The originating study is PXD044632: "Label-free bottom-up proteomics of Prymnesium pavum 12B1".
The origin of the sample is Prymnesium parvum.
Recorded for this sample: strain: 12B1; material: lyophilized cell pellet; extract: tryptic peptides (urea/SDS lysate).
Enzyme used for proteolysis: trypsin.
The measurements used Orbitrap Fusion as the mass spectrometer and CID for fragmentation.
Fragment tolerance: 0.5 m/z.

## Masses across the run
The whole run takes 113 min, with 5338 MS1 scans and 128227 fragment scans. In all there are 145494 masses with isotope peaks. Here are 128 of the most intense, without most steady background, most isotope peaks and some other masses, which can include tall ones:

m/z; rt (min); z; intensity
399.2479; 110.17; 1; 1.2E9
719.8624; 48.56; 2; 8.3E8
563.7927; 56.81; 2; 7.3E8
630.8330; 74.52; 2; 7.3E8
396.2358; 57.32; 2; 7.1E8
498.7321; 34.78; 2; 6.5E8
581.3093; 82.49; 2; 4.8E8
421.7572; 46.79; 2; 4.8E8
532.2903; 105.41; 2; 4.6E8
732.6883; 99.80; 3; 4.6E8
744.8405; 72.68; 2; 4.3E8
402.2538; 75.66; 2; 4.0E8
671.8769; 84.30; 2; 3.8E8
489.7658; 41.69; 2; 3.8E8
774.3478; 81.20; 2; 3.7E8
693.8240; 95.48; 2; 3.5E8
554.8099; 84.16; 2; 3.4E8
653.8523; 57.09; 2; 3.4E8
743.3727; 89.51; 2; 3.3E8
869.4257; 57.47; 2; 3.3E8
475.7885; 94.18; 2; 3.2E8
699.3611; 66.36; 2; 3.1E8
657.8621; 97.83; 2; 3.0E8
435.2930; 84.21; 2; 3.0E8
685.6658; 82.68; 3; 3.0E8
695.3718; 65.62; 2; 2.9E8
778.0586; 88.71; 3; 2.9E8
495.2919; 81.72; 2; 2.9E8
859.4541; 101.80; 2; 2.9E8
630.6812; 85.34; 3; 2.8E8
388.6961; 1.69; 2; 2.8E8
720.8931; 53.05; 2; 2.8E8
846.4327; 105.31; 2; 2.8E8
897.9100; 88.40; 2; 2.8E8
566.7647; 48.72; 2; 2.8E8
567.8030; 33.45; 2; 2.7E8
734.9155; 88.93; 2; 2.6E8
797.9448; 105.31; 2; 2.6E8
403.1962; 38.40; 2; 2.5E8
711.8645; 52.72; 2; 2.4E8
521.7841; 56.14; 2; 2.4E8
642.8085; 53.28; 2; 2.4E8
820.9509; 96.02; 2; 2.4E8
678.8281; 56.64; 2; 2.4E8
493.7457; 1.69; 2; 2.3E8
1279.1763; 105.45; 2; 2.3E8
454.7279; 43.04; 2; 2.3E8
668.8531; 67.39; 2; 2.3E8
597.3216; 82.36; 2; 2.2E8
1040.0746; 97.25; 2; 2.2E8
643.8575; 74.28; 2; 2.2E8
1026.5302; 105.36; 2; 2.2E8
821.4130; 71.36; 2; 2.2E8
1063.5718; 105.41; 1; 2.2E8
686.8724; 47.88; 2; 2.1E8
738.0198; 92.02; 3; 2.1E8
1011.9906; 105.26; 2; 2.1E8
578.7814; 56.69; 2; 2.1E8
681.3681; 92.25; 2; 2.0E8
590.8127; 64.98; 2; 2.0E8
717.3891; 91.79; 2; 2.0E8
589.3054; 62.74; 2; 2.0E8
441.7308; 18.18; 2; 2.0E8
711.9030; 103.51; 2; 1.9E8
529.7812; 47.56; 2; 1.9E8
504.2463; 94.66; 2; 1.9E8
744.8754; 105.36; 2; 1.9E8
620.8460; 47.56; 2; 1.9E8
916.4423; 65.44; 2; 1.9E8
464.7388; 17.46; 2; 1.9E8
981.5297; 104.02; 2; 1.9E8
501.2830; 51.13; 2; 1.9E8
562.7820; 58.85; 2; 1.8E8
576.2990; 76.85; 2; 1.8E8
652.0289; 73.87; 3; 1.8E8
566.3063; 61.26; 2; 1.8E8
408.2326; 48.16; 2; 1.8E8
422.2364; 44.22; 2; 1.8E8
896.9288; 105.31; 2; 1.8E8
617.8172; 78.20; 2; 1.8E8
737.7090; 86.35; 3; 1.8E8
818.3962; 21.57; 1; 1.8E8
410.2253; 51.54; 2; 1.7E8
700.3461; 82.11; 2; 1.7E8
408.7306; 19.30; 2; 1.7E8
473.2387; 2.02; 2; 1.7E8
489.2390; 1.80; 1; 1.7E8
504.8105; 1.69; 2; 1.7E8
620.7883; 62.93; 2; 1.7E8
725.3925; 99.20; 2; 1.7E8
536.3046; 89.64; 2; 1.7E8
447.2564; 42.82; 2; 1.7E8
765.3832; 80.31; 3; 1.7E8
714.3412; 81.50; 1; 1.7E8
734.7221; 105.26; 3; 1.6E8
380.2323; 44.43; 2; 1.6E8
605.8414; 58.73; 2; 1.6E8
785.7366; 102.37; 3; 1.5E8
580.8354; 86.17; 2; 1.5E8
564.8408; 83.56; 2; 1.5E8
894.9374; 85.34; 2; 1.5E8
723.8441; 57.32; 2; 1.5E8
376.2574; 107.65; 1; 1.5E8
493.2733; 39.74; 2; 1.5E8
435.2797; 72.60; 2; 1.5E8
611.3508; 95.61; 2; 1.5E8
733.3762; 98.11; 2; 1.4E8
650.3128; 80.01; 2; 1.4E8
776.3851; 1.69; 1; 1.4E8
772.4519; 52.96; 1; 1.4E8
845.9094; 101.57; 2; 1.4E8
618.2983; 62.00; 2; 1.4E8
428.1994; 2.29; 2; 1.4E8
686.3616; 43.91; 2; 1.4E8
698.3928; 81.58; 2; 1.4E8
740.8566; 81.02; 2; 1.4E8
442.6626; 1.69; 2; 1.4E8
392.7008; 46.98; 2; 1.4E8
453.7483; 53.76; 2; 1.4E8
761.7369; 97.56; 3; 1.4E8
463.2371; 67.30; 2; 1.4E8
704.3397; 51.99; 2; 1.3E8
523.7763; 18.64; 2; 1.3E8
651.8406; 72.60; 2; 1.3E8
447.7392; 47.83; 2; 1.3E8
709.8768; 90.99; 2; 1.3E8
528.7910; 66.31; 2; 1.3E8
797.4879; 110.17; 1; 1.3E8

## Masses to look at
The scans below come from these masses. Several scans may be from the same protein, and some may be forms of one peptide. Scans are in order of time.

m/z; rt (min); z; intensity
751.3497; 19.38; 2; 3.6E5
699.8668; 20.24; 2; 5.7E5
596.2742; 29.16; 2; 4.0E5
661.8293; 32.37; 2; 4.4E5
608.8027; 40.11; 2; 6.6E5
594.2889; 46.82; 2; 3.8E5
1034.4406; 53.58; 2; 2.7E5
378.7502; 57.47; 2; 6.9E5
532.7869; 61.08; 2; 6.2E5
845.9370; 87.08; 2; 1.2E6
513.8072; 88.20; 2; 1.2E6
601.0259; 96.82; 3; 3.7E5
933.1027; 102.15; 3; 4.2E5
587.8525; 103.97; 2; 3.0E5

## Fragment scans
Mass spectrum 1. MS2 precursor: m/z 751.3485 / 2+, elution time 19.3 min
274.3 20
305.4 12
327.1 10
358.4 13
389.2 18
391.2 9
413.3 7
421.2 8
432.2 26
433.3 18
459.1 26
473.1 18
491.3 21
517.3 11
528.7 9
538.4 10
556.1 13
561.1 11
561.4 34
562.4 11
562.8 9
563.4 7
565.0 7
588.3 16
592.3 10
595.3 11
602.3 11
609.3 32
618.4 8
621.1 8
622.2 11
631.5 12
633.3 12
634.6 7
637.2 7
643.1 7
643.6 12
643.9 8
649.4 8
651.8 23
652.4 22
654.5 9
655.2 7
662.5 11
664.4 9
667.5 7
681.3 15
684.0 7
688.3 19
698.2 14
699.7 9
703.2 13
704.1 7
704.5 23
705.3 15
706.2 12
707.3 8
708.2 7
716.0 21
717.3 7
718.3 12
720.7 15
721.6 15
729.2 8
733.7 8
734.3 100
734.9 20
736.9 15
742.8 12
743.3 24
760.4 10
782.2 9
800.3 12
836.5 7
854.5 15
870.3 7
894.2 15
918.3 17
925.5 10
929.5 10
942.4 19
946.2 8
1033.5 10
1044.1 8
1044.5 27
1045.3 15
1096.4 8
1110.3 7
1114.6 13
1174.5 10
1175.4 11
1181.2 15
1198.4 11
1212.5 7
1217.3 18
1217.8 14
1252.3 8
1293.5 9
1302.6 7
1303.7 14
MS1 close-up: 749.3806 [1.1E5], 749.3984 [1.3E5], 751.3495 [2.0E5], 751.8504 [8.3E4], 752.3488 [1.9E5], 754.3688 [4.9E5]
What each peak is: none
ID: unassigned

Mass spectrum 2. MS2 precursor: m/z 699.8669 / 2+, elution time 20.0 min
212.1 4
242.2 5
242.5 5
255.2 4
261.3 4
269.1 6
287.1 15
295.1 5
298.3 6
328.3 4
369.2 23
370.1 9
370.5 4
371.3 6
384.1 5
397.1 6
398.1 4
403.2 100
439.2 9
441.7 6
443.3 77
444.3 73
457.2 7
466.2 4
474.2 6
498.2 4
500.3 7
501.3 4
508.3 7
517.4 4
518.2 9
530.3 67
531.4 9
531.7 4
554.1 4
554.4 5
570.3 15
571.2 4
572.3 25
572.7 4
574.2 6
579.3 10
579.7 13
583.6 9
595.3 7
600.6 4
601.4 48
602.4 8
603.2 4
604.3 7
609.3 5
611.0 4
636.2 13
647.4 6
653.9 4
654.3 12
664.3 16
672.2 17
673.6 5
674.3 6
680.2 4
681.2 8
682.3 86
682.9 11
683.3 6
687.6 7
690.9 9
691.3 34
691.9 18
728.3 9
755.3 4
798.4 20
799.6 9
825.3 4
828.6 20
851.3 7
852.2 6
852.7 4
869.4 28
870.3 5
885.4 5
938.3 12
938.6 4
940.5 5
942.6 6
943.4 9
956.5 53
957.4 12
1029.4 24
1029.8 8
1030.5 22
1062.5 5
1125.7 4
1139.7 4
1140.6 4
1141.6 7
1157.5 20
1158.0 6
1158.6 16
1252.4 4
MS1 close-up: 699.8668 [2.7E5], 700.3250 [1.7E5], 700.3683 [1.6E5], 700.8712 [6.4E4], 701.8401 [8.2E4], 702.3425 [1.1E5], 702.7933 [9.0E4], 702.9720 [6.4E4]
What each peak is: 242.2 is b2, 328.3 is y3-H2O, 439.2 is b4-H2O, 443.3 is y4, 457.2 is b4, 530.3 is y5, 531.4 is y5+i, 570.3 is y12-H2O^2, 579.3 is y12^2, 601.4 is y6, 602.4 is y6+i, 682.3 is b7-NH3, 690.9 is precursor-H2O^2, 798.4 is b8, 799.6 is b8+i, 828.6 is y8, 869.4 is b9, 870.3 is b9+i, 938.6 is b10-H2O, 942.6 is y10, 956.5 is b10, 957.4 is b10+i, 1139.7 is y12-H2O, 1157.5 is y12
ID: IQQSGGQVASPAQK
ID confidence: 99%
Source protein: EF-hand domain-containing protein (AB1Y20_010388, A0AB34IRC2)

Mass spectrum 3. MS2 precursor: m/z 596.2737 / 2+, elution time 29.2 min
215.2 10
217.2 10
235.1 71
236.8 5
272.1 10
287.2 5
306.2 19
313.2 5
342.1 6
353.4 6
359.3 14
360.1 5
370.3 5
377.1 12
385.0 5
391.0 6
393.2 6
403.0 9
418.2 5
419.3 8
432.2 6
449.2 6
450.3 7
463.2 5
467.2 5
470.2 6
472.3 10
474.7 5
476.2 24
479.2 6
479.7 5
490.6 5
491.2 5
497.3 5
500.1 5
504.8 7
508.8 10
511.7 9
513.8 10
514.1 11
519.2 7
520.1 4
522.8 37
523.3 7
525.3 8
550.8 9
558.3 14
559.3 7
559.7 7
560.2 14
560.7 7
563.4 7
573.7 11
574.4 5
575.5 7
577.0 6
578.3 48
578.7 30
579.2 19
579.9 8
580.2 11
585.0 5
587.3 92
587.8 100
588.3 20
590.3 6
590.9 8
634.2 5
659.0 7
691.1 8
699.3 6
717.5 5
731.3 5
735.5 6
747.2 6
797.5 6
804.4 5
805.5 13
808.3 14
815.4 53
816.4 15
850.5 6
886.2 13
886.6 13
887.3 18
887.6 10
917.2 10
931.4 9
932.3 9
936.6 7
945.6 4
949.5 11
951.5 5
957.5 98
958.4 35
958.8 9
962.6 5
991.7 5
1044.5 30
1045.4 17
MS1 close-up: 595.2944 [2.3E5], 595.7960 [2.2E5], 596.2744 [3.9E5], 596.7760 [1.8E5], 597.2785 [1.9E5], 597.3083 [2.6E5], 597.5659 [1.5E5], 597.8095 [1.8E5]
What each peak is: 235.1 is y2, 306.2 is y3, 377.1 is y4, 472.3 is a4, 476.2 is y5, 522.8 is b10^2, 563.4 is y6, 587.3 is precursor-H2O^2, 699.3 is b6-NH3, 815.4 is b7, 816.4 is b7+i, 886.6 is b8, 957.5 is b9, 958.4 is b9+i, 1044.5 is b10, 1045.4 is b10+i
ID: LRDDESVAASE
ID confidence: 95%
Source protein: Cytidyltransferase-like domain-containing protein (AB1Y20_011658, A0AB34IJ53)

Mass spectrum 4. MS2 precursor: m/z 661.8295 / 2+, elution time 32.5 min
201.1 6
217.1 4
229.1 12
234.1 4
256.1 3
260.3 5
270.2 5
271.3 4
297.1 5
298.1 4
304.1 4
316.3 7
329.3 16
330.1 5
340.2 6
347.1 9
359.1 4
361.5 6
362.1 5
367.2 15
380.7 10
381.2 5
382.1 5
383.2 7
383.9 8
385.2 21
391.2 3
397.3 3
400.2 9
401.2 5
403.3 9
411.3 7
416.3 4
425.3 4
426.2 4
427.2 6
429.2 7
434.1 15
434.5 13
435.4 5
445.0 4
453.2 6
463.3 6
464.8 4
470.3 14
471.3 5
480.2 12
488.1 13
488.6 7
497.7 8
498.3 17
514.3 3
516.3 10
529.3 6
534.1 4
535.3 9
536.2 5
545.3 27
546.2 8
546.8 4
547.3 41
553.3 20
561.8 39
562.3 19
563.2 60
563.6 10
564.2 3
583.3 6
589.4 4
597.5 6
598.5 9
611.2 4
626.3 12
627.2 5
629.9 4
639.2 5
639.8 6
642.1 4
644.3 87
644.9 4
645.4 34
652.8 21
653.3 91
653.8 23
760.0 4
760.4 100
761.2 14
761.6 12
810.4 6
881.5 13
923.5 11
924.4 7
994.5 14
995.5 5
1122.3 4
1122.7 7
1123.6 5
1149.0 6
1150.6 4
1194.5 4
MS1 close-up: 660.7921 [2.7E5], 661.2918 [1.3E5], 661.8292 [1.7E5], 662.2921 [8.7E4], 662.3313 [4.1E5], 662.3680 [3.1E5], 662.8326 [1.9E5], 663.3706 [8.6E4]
What each peak is: 316.3 is y3-NH3, 329.3 is b3, 380.7 is y8^2, 383.2 is b4-NH3, 400.2 is b4, 416.3 is y4-H2O, 434.1 is y4, 535.3 is y5, 545.3 is b5-H2O, 561.8 is y11^2, 563.2 is b5, 589.4 is y6-NH3, 653.3 is precursor-H2O^2, 760.4 is y8, 923.5 is y9, 924.4 is y9+i, 994.5 is y10, 995.5 is y10+i, 1122.7 is y11, 1123.6 is y11+i
ID: TVQAYPGATTDAK
ID confidence: 99%
Source protein: Glycosyl transferase CAP10 domain-containing protein (AB1Y20_007517, A0AB34IXW7)

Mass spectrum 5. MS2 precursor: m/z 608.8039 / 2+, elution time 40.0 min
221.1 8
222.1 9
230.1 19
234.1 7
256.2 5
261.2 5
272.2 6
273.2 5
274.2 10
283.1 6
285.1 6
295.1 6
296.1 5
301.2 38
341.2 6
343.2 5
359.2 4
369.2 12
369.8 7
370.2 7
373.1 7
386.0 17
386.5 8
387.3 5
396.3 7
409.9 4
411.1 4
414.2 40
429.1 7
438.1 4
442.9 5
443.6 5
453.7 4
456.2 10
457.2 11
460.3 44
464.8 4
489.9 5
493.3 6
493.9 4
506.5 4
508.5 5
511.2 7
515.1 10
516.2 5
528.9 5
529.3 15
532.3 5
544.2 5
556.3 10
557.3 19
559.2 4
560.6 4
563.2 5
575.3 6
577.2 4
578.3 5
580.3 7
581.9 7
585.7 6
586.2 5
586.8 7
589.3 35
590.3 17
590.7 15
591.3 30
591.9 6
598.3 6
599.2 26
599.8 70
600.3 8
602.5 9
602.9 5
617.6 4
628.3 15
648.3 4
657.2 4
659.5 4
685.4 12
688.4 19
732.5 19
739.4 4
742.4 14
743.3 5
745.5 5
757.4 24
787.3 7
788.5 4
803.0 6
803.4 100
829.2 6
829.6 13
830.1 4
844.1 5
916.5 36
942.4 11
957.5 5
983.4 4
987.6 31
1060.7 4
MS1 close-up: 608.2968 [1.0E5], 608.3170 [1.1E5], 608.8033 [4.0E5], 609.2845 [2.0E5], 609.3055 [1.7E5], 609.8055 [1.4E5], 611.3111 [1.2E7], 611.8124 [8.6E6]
What each peak is: 230.1 is b3, 234.1 is y2, 283.1 is b4-H2O, 301.2 is b4, 396.3 is b5-H2O, 414.2 is b5, 460.3 is y4, 529.3 is b6, 589.3 is y5, 590.3 is y5+i, 599.8 is precursor-H2O^2, 628.3 is b7, 688.4 is y6, 739.4 is b8-H2O, 757.4 is b8, 803.4 is y7, 916.5 is y8, 987.6 is y9
ID: TGAAIDVEPESK
ID confidence: 99%
Source protein: K Homology domain-containing protein (AB1Y20_003563, A0AB34J7B5)

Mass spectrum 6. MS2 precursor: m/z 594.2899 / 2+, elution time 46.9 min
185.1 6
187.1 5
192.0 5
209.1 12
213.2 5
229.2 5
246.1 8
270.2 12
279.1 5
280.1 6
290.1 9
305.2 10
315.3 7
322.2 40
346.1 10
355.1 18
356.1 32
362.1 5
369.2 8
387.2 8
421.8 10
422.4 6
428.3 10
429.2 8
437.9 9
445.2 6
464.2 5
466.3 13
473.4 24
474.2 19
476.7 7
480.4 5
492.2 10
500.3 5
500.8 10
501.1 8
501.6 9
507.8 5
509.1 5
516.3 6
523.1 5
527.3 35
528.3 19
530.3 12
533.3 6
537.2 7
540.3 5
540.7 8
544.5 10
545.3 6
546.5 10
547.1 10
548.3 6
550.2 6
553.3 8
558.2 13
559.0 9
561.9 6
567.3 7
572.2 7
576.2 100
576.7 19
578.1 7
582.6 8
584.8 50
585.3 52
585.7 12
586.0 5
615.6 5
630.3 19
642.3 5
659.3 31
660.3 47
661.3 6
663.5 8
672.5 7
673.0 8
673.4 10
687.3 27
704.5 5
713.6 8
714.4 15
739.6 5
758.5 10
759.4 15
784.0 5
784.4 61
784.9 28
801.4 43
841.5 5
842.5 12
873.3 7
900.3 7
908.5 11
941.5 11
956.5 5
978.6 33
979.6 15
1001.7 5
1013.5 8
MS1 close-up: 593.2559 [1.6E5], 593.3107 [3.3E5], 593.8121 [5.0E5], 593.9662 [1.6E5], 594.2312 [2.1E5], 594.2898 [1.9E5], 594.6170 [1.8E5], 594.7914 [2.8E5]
What each peak is: 187.1 is b2, 270.2 is b3-H2O, 290.1 is y2, 369.2 is b4-H2O, 387.2 is b4, 516.3 is y4-NH3, 533.3 is y4, 540.3 is b6-H2O, 558.2 is b6, 585.3 is precursor-H2O^2, 630.3 is y5, 687.3 is y6, 801.4 is y7, 900.3 is y8, 1013.5 is b10
ID: VSTVNGPGWDR
ID confidence: 99%
Source protein: Uncharacterized protein (AB1Y20_009087, A0AB34K3Y9)

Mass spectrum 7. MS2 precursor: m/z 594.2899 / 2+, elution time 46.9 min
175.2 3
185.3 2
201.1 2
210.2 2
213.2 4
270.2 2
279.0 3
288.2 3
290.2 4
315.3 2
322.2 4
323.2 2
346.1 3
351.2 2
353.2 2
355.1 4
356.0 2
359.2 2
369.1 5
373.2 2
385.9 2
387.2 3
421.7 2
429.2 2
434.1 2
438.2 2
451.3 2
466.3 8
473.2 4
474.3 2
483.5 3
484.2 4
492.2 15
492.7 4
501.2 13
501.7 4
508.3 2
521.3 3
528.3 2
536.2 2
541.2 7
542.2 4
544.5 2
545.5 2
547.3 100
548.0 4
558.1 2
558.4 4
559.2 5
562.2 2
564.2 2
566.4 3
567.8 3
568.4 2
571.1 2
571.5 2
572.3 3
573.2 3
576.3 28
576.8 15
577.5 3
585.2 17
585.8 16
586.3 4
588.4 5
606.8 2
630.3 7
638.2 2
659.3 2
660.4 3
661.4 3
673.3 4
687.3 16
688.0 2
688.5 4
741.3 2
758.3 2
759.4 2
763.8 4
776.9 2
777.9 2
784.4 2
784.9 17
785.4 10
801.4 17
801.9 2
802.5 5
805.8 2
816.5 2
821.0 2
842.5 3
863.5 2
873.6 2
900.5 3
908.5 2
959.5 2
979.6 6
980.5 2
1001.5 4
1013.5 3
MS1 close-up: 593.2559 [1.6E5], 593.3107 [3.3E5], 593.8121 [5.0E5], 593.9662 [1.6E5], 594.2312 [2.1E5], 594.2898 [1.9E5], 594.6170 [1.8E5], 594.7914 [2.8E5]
Same precursor as scan 6 and at about the same time. Shared peaks include scan 6's b4, b6, b10, y2, y5, y6, y7 and y8.
What each peak is: 175.2 is y1, 270.2 is b3-H2O, 288.2 is b3, 290.2 is y2, 387.2 is b4, 484.2 is b5-NH3, 492.2 is y9-H2O^2, 501.2 is b5, 541.2 is b6-NH3, 558.4 is b6, 585.2 is precursor-H2O^2, 630.3 is y5, 687.3 is y6, 801.4 is y7, 900.5 is y8, 1001.5 is y9, 1013.5 is b10
ID: VSTVNGPGWDR
ID confidence: 99%
Source protein: Uncharacterized protein (AB1Y20_009087, A0AB34K3Y9)

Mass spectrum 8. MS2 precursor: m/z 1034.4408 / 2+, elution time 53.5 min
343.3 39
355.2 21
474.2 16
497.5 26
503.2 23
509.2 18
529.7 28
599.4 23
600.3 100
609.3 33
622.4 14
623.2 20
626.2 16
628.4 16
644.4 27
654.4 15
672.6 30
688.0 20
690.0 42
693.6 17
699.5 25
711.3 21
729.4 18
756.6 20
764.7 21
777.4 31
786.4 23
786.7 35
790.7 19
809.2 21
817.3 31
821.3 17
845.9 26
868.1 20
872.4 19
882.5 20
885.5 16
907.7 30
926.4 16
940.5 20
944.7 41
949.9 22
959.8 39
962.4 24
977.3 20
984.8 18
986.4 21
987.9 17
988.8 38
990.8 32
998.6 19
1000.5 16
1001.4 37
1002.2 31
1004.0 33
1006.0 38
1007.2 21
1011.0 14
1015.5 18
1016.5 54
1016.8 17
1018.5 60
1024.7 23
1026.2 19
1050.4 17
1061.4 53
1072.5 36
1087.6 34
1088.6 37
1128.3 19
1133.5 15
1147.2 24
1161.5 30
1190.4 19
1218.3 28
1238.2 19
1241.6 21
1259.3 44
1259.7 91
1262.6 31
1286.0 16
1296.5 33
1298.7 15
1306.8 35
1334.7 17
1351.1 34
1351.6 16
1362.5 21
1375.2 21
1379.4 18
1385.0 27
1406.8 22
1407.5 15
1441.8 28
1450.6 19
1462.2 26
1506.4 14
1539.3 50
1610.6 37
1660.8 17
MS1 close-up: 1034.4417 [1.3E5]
What each peak is: 343.3 is y3, 600.3 is y6, 699.5 is y7, 786.4 is y8, 809.2 is b7, 940.5 is y19^2, 944.7 is y10, 962.4 is b9-H2O, 1001.4 is y11, 1050.4 is b10-NH3, 1088.6 is y12, 1259.7 is y14, 1351.6 is b14-H2O, 1406.8 is y15, 1450.6 is b15-H2O, 1610.6 is b17
ID: STQDDDFGNSGSASVAADPAR
ID confidence: 99%
Source protein: Uncharacterized protein (AB1Y20_020023, A0AB34JWE0)

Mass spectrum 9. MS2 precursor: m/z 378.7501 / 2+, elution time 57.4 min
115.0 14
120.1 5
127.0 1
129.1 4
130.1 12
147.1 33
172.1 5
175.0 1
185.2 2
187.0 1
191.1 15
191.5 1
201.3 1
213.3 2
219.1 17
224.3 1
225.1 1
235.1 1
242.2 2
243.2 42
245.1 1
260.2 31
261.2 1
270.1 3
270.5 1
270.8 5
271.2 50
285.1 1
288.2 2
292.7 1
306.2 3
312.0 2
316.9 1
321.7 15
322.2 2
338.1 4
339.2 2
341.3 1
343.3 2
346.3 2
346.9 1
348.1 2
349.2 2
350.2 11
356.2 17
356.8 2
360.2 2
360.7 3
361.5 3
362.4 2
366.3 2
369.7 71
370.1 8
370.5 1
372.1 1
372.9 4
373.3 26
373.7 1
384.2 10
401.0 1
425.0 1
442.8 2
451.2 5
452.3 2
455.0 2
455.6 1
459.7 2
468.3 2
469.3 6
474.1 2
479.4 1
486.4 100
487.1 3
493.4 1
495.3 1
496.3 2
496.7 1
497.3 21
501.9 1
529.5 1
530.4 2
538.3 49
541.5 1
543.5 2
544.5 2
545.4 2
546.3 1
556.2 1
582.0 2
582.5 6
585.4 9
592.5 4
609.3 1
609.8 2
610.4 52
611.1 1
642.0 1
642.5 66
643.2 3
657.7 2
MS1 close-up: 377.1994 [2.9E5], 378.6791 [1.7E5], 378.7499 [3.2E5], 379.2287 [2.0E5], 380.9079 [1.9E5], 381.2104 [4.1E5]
What each peak is: 115.0 is b2, 129.1 is y1-H2O, 130.1 is y1-NH3, 147.1 is y1, 172.1 is b3, 242.2 is y2-H2O, 260.2 is y2, 271.2 is b4, 321.7 is y6^2, 350.2 is y7^2, 356.2 is y3-NH3 or a5, 369.7 is precursor-H2O^2, 373.3 is y3, 384.2 is b5, 486.4 is y4, 497.3 is b6, 585.4 is y5, 592.5 is b7-H2O, 610.4 is b7, 642.5 is y6
ID: GGGVLLLK
ID confidence: 99%
Source protein: K Homology domain-containing protein (AB1Y20_003563, A0AB34J7B5)

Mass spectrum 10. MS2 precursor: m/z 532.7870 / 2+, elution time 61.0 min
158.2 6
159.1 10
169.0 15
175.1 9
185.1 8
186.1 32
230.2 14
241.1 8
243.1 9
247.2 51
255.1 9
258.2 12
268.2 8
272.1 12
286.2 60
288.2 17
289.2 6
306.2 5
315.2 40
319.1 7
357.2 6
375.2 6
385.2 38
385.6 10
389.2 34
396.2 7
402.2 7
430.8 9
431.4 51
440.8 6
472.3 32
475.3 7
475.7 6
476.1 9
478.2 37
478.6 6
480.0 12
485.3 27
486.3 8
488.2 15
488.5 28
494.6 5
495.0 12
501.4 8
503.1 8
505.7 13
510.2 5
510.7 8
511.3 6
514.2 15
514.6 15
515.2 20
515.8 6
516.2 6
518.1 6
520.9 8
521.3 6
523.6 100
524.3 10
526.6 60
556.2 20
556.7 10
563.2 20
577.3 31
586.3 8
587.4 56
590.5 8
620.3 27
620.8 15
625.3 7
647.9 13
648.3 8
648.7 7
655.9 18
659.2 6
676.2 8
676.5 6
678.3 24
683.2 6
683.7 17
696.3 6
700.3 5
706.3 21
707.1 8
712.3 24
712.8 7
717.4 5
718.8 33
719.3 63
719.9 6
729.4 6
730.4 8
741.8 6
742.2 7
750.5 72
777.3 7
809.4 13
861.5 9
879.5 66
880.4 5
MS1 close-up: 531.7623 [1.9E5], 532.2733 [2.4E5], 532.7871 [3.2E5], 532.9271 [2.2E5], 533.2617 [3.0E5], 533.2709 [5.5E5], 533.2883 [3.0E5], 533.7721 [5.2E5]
What each peak is: 169.0 is b2-NH3, 175.1 is y1, 186.1 is b2, 288.2 is y2, 315.2 is b3, 389.2 is y3, 478.2 is b4, 523.6 is precursor-H2O^2, 577.3 is b5, 587.4 is y5, 648.3 is a6, 750.5 is y6, 777.3 is b7, 861.5 is y7-H2O, 879.5 is y7, 880.4 is y7+i
ID: NAEYVVTLR
ID confidence: 99%
Source protein: EF-hand domain-containing protein (AB1Y20_010388, A0AB34IRC2)

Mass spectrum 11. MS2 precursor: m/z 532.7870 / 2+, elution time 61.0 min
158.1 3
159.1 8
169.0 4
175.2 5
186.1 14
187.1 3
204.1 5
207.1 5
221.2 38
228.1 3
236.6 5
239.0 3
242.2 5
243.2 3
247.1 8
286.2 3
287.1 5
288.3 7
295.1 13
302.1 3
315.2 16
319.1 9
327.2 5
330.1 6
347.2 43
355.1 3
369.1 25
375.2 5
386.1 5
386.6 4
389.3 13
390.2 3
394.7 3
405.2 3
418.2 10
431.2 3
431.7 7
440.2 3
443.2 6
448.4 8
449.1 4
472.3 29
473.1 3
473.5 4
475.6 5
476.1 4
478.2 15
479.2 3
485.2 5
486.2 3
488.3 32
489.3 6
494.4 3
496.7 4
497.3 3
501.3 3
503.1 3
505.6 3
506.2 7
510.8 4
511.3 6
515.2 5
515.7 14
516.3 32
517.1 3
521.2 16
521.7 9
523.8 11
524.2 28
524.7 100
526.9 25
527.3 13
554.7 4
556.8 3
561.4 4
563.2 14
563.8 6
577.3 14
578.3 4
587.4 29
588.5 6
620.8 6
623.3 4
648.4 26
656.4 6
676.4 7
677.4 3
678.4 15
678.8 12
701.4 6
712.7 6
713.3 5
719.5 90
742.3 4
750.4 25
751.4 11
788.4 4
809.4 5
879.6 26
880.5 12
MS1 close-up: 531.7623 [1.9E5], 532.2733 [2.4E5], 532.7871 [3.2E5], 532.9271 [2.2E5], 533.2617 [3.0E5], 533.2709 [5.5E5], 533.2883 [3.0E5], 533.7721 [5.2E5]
Same precursor as scan 10 and at about the same time. Recurring here: that scan's b4, b5, y1, y2, y3, y5, y6 and y7.
What each peak is: 169.0 is b2-NH3, 175.2 is y1, 186.1 is b2, 287.1 is a3, 288.3 is y2, 315.2 is b3, 389.3 is y3, 390.2 is y3+i, 478.2 is b4, 479.2 is b4+i, 488.3 is y4, 489.3 is y4+i, 523.8 is precursor-H2O^2, 524.7 is precursor-NH3^2, 577.3 is b5, 578.3 is b5+i, 587.4 is y5, 588.5 is y5+i, 750.4 is y6, 751.4 is y6+i, 879.6 is y7, 880.5 is y7+i
ID: NAEYVVTLR
ID confidence: 99%
Source protein: EF-hand domain-containing protein (AB1Y20_010388, A0AB34IRC2)

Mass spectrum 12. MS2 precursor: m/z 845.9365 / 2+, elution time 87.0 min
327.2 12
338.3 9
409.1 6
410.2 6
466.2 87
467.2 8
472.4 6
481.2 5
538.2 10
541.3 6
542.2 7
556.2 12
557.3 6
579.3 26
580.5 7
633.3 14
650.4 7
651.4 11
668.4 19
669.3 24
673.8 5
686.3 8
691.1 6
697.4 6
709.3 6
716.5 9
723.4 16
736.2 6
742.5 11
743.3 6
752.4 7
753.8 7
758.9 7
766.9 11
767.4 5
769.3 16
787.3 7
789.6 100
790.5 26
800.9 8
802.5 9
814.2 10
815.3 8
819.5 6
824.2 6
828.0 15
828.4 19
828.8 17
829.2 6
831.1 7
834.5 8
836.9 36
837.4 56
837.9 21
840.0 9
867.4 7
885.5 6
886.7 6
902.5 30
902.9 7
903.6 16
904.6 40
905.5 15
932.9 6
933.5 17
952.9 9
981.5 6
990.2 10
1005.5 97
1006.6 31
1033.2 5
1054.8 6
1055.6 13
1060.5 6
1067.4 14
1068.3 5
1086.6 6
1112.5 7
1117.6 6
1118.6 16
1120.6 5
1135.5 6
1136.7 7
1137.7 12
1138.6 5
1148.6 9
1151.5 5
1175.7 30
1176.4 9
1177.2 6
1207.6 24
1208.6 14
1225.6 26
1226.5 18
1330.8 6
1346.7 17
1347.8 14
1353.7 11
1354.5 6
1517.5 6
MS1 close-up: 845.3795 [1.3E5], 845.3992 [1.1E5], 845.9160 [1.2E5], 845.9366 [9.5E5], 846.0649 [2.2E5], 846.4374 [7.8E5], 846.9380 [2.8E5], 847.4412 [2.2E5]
What each peak is: 327.2 is b4-H2O, 338.3 is y2, 466.2 is y3, 467.2 is y3+i, 556.2 is b7-NH3, 579.3 is y4, 580.5 is y4+i, 668.4 is b8-H2O, 669.3 is b8-NH3, 673.8 is y12^2, 686.3 is b8, 723.4 is y13^2, 766.9 is y14^2, 769.3 is b9-H2O, 787.3 is b9, 789.6 is y6, 790.5 is y6+i, 837.4 is precursor-H2O^2, 902.5 is b10, 904.6 is y7, 905.5 is y7+i, 981.5 is b11-H2O, 1005.5 is y8, 1006.6 is y8+i, 1112.5 is b12, 1118.6 is y9, 1175.7 is y10, 1207.6 is b13-H2O, 1225.6 is b13, 1226.5 is b13+i, 1346.7 is y12, 1347.8 is y12+i, 1353.7 is b14, 1354.5 is b14+i
ID: GTSVGNGLTDPLIQYR
ID confidence: 99%
Source protein: Carboxypeptidase (AB1Y20_012795, A0AB34IKD8)

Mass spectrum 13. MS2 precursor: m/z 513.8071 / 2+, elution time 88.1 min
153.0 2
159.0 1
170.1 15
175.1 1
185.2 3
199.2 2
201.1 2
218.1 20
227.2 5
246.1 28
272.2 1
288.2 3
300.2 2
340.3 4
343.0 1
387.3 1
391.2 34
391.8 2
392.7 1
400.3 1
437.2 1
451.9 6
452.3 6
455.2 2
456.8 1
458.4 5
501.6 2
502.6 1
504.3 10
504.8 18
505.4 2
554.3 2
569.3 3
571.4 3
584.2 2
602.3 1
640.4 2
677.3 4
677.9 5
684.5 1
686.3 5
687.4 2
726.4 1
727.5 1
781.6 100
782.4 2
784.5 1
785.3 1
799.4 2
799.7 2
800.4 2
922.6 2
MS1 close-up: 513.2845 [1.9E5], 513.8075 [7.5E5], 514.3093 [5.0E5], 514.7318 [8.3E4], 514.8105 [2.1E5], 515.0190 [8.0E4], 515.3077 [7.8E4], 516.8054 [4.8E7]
What each peak is: 218.1 is a2, 246.1 is b2, 288.2 is y2, 391.2 is y7^2, 458.4 is y4, 504.8 is precursor-H2O^2, 554.3 is y5-NH3, 569.3 is b5, 571.4 is y5, 781.6 is y7, 782.4 is y7+i
ID: NMPLIAVIR
ID confidence: 99%
Source protein: Uncharacterized protein (AB1Y20_016541, A0AB34IA24)

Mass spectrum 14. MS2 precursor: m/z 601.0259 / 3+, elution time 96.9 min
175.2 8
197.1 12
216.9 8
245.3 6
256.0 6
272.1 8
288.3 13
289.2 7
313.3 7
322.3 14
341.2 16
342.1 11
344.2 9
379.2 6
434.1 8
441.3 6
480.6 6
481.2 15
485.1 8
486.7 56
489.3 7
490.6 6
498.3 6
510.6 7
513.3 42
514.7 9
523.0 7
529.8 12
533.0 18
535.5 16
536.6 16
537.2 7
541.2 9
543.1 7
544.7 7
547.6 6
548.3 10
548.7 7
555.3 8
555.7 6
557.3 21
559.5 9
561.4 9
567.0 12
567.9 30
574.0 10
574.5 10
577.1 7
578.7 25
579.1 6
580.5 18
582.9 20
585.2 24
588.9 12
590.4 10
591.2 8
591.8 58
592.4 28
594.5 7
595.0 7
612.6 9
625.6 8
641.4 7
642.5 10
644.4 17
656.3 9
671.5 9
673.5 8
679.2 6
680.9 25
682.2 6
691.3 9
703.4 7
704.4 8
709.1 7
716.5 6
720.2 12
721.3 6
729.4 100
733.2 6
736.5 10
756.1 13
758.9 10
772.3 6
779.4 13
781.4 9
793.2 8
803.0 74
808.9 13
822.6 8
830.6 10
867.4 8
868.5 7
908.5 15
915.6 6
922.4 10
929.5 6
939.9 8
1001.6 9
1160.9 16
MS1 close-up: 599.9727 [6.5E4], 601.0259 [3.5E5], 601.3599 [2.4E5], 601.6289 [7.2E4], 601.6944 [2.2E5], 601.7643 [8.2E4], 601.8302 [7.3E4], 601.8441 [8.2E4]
What each peak is: 175.2 is y1, 197.1 is b2, 288.3 is y2, 344.2 is b3, 441.3 is b4, 486.7 is y13^3, 513.3 is y4, 567.9 is y10^2, 641.4 is y5, 680.9 is y12^2, 729.4 is y13^2, 736.5 is y6-H2O, 803.0 is y14^2, 867.4 is y7, 1160.9 is b11
ID: VPFPPEVAPLLKPQLR
ID confidence: 99%
Source protein: K Homology domain-containing protein (AB1Y20_003563, A0AB34J7B5)

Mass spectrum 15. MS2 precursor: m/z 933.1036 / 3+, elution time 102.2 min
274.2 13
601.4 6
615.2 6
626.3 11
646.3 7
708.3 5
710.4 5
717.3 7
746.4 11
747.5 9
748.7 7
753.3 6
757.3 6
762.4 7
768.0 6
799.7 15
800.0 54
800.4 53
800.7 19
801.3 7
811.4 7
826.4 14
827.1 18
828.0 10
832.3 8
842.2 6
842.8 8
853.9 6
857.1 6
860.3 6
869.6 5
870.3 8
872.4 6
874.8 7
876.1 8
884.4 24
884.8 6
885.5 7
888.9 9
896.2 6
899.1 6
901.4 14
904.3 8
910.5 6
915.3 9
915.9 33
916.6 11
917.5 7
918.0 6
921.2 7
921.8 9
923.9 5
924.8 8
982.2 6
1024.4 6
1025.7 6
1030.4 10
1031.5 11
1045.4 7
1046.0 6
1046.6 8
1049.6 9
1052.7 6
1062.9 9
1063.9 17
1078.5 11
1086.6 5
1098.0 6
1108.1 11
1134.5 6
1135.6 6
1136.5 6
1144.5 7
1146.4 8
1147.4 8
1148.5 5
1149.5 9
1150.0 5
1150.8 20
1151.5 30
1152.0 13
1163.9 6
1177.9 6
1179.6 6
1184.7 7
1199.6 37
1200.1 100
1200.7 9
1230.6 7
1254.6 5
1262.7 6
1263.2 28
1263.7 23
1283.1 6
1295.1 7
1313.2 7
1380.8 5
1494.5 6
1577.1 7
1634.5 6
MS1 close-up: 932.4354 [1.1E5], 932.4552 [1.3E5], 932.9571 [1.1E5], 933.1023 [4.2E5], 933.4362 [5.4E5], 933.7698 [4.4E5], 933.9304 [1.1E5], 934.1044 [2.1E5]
What each peak is: 274.2 is y2, 708.3 is b6, 800.0 is y20^3, 842.8 is y21^3, 884.4 is y15^2, 1031.5 is b8, 1045.4 is y17^2, 1046.6 is y8, 1062.9 is b18-NH3^2 or b18-H2O^2, 1146.4 is b9, 1147.4 is y9, 1148.5 is y9+i, 1149.5 is b19^2, 1150.8 is y19^2, 1199.6 is y20^2, 1262.7 is b21^2, 1494.5 is b12
ID: C[Pyro-carbamidomethyl]EKPPLC[Carbamidomethyl]YDFSNVGTYLNRPEVR
ID confidence: 70%
Source protein: Carboxypeptidase (AB1Y20_012795, A0AB34IKD8), if the peptide is right

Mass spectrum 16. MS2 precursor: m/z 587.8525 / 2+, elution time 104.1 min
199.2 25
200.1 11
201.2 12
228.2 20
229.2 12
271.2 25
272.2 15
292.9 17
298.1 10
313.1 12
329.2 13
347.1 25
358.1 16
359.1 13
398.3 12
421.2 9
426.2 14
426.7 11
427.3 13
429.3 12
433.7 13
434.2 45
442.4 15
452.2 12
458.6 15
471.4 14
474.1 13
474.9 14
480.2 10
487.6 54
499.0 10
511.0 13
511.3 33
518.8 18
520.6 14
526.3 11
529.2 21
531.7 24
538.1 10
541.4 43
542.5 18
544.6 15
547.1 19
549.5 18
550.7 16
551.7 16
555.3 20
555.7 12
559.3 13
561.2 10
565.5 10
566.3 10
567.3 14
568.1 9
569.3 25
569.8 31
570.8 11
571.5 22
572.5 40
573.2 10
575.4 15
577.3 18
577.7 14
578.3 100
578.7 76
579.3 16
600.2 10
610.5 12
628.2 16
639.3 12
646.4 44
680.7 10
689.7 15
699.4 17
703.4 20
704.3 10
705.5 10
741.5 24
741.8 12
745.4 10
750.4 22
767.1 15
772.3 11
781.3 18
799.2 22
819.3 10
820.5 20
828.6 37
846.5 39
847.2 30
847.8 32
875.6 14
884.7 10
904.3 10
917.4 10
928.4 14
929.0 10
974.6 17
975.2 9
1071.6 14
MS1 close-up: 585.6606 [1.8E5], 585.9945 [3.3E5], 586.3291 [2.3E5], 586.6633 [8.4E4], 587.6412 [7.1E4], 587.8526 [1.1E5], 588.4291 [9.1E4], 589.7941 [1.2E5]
What each peak is: 201.2 is b2, 329.2 is b3, 347.1 is y3, 434.2 is y4, 487.6 is y9^2, 529.2 is b5, 547.1 is y5, 578.7 is precursor-H2O^2, 628.2 is b6, 646.4 is y6, 741.5 is b7 or y7-H2O, 828.6 is b8, 846.5 is y8, 974.6 is y9
ID: SLQSLVLSSLK
ID confidence: 99%
Source protein: Actin-related protein 8 (AB1Y20_009214, A0AB34JZQ5)

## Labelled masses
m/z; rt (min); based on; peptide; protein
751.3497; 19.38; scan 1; unassigned; -
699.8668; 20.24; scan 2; IQQSGGQVASPAQK; EF-hand domain-containing protein (A0AB34IRC2)
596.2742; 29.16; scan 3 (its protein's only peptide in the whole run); LRDDESVAASE; Cytidyltransferase-like domain-containing protein (A0AB34IJ53) (rests on one peptide)
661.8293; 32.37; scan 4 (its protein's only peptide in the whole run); TVQAYPGATTDAK; Glycosyl transferase CAP10 domain-containing protein (A0AB34IXW7) (rests on one peptide)
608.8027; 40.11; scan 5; TGAAIDVEPESK; K Homology domain-containing protein (A0AB34J7B5)
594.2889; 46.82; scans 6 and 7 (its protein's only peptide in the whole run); VSTVNGPGWDR; Uncharacterized protein (A0AB34K3Y9) (rests on one peptide)
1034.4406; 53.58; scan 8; STQDDDFGNSGSASVAADPAR; Uncharacterized protein (A0AB34JWE0)
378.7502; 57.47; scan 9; GGGVLLLK; K Homology domain-containing protein (A0AB34J7B5)
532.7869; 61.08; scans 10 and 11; NAEYVVTLR; EF-hand domain-containing protein (A0AB34IRC2)
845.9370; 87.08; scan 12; GTSVGNGLTDPLIQYR; Carboxypeptidase (A0AB34IKD8)
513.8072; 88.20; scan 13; NMPLIAVIR; Uncharacterized protein (A0AB34IA24)
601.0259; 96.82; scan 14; VPFPPEVAPLLKPQLR; K Homology domain-containing protein (A0AB34J7B5)
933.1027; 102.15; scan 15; C[Pyro-carbamidomethyl]EKPPLC[Carbamidomethyl]YDFSNVGTYLNRPEVR (uncertain); Carboxypeptidase (A0AB34IKD8), if the peptide is right
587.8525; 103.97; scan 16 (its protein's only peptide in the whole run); SLQSLVLSSLK; Actin-related protein 8 (A0AB34JZQ5) (rests on one peptide)

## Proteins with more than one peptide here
- Scans 2, 10 and 11: 2 peptides of EF-hand domain-containing protein (AB1Y20_010388, A0AB34IRC2). These scans cover residues 64-77 and 149-157 of its 402 residues.
- Scans 5, 9 and 14: 3 peptides of K Homology domain-containing protein (AB1Y20_003563, A0AB34J7B5). These scans cover residues 574-585, 836-851 and 927-934 of its 1193 residues.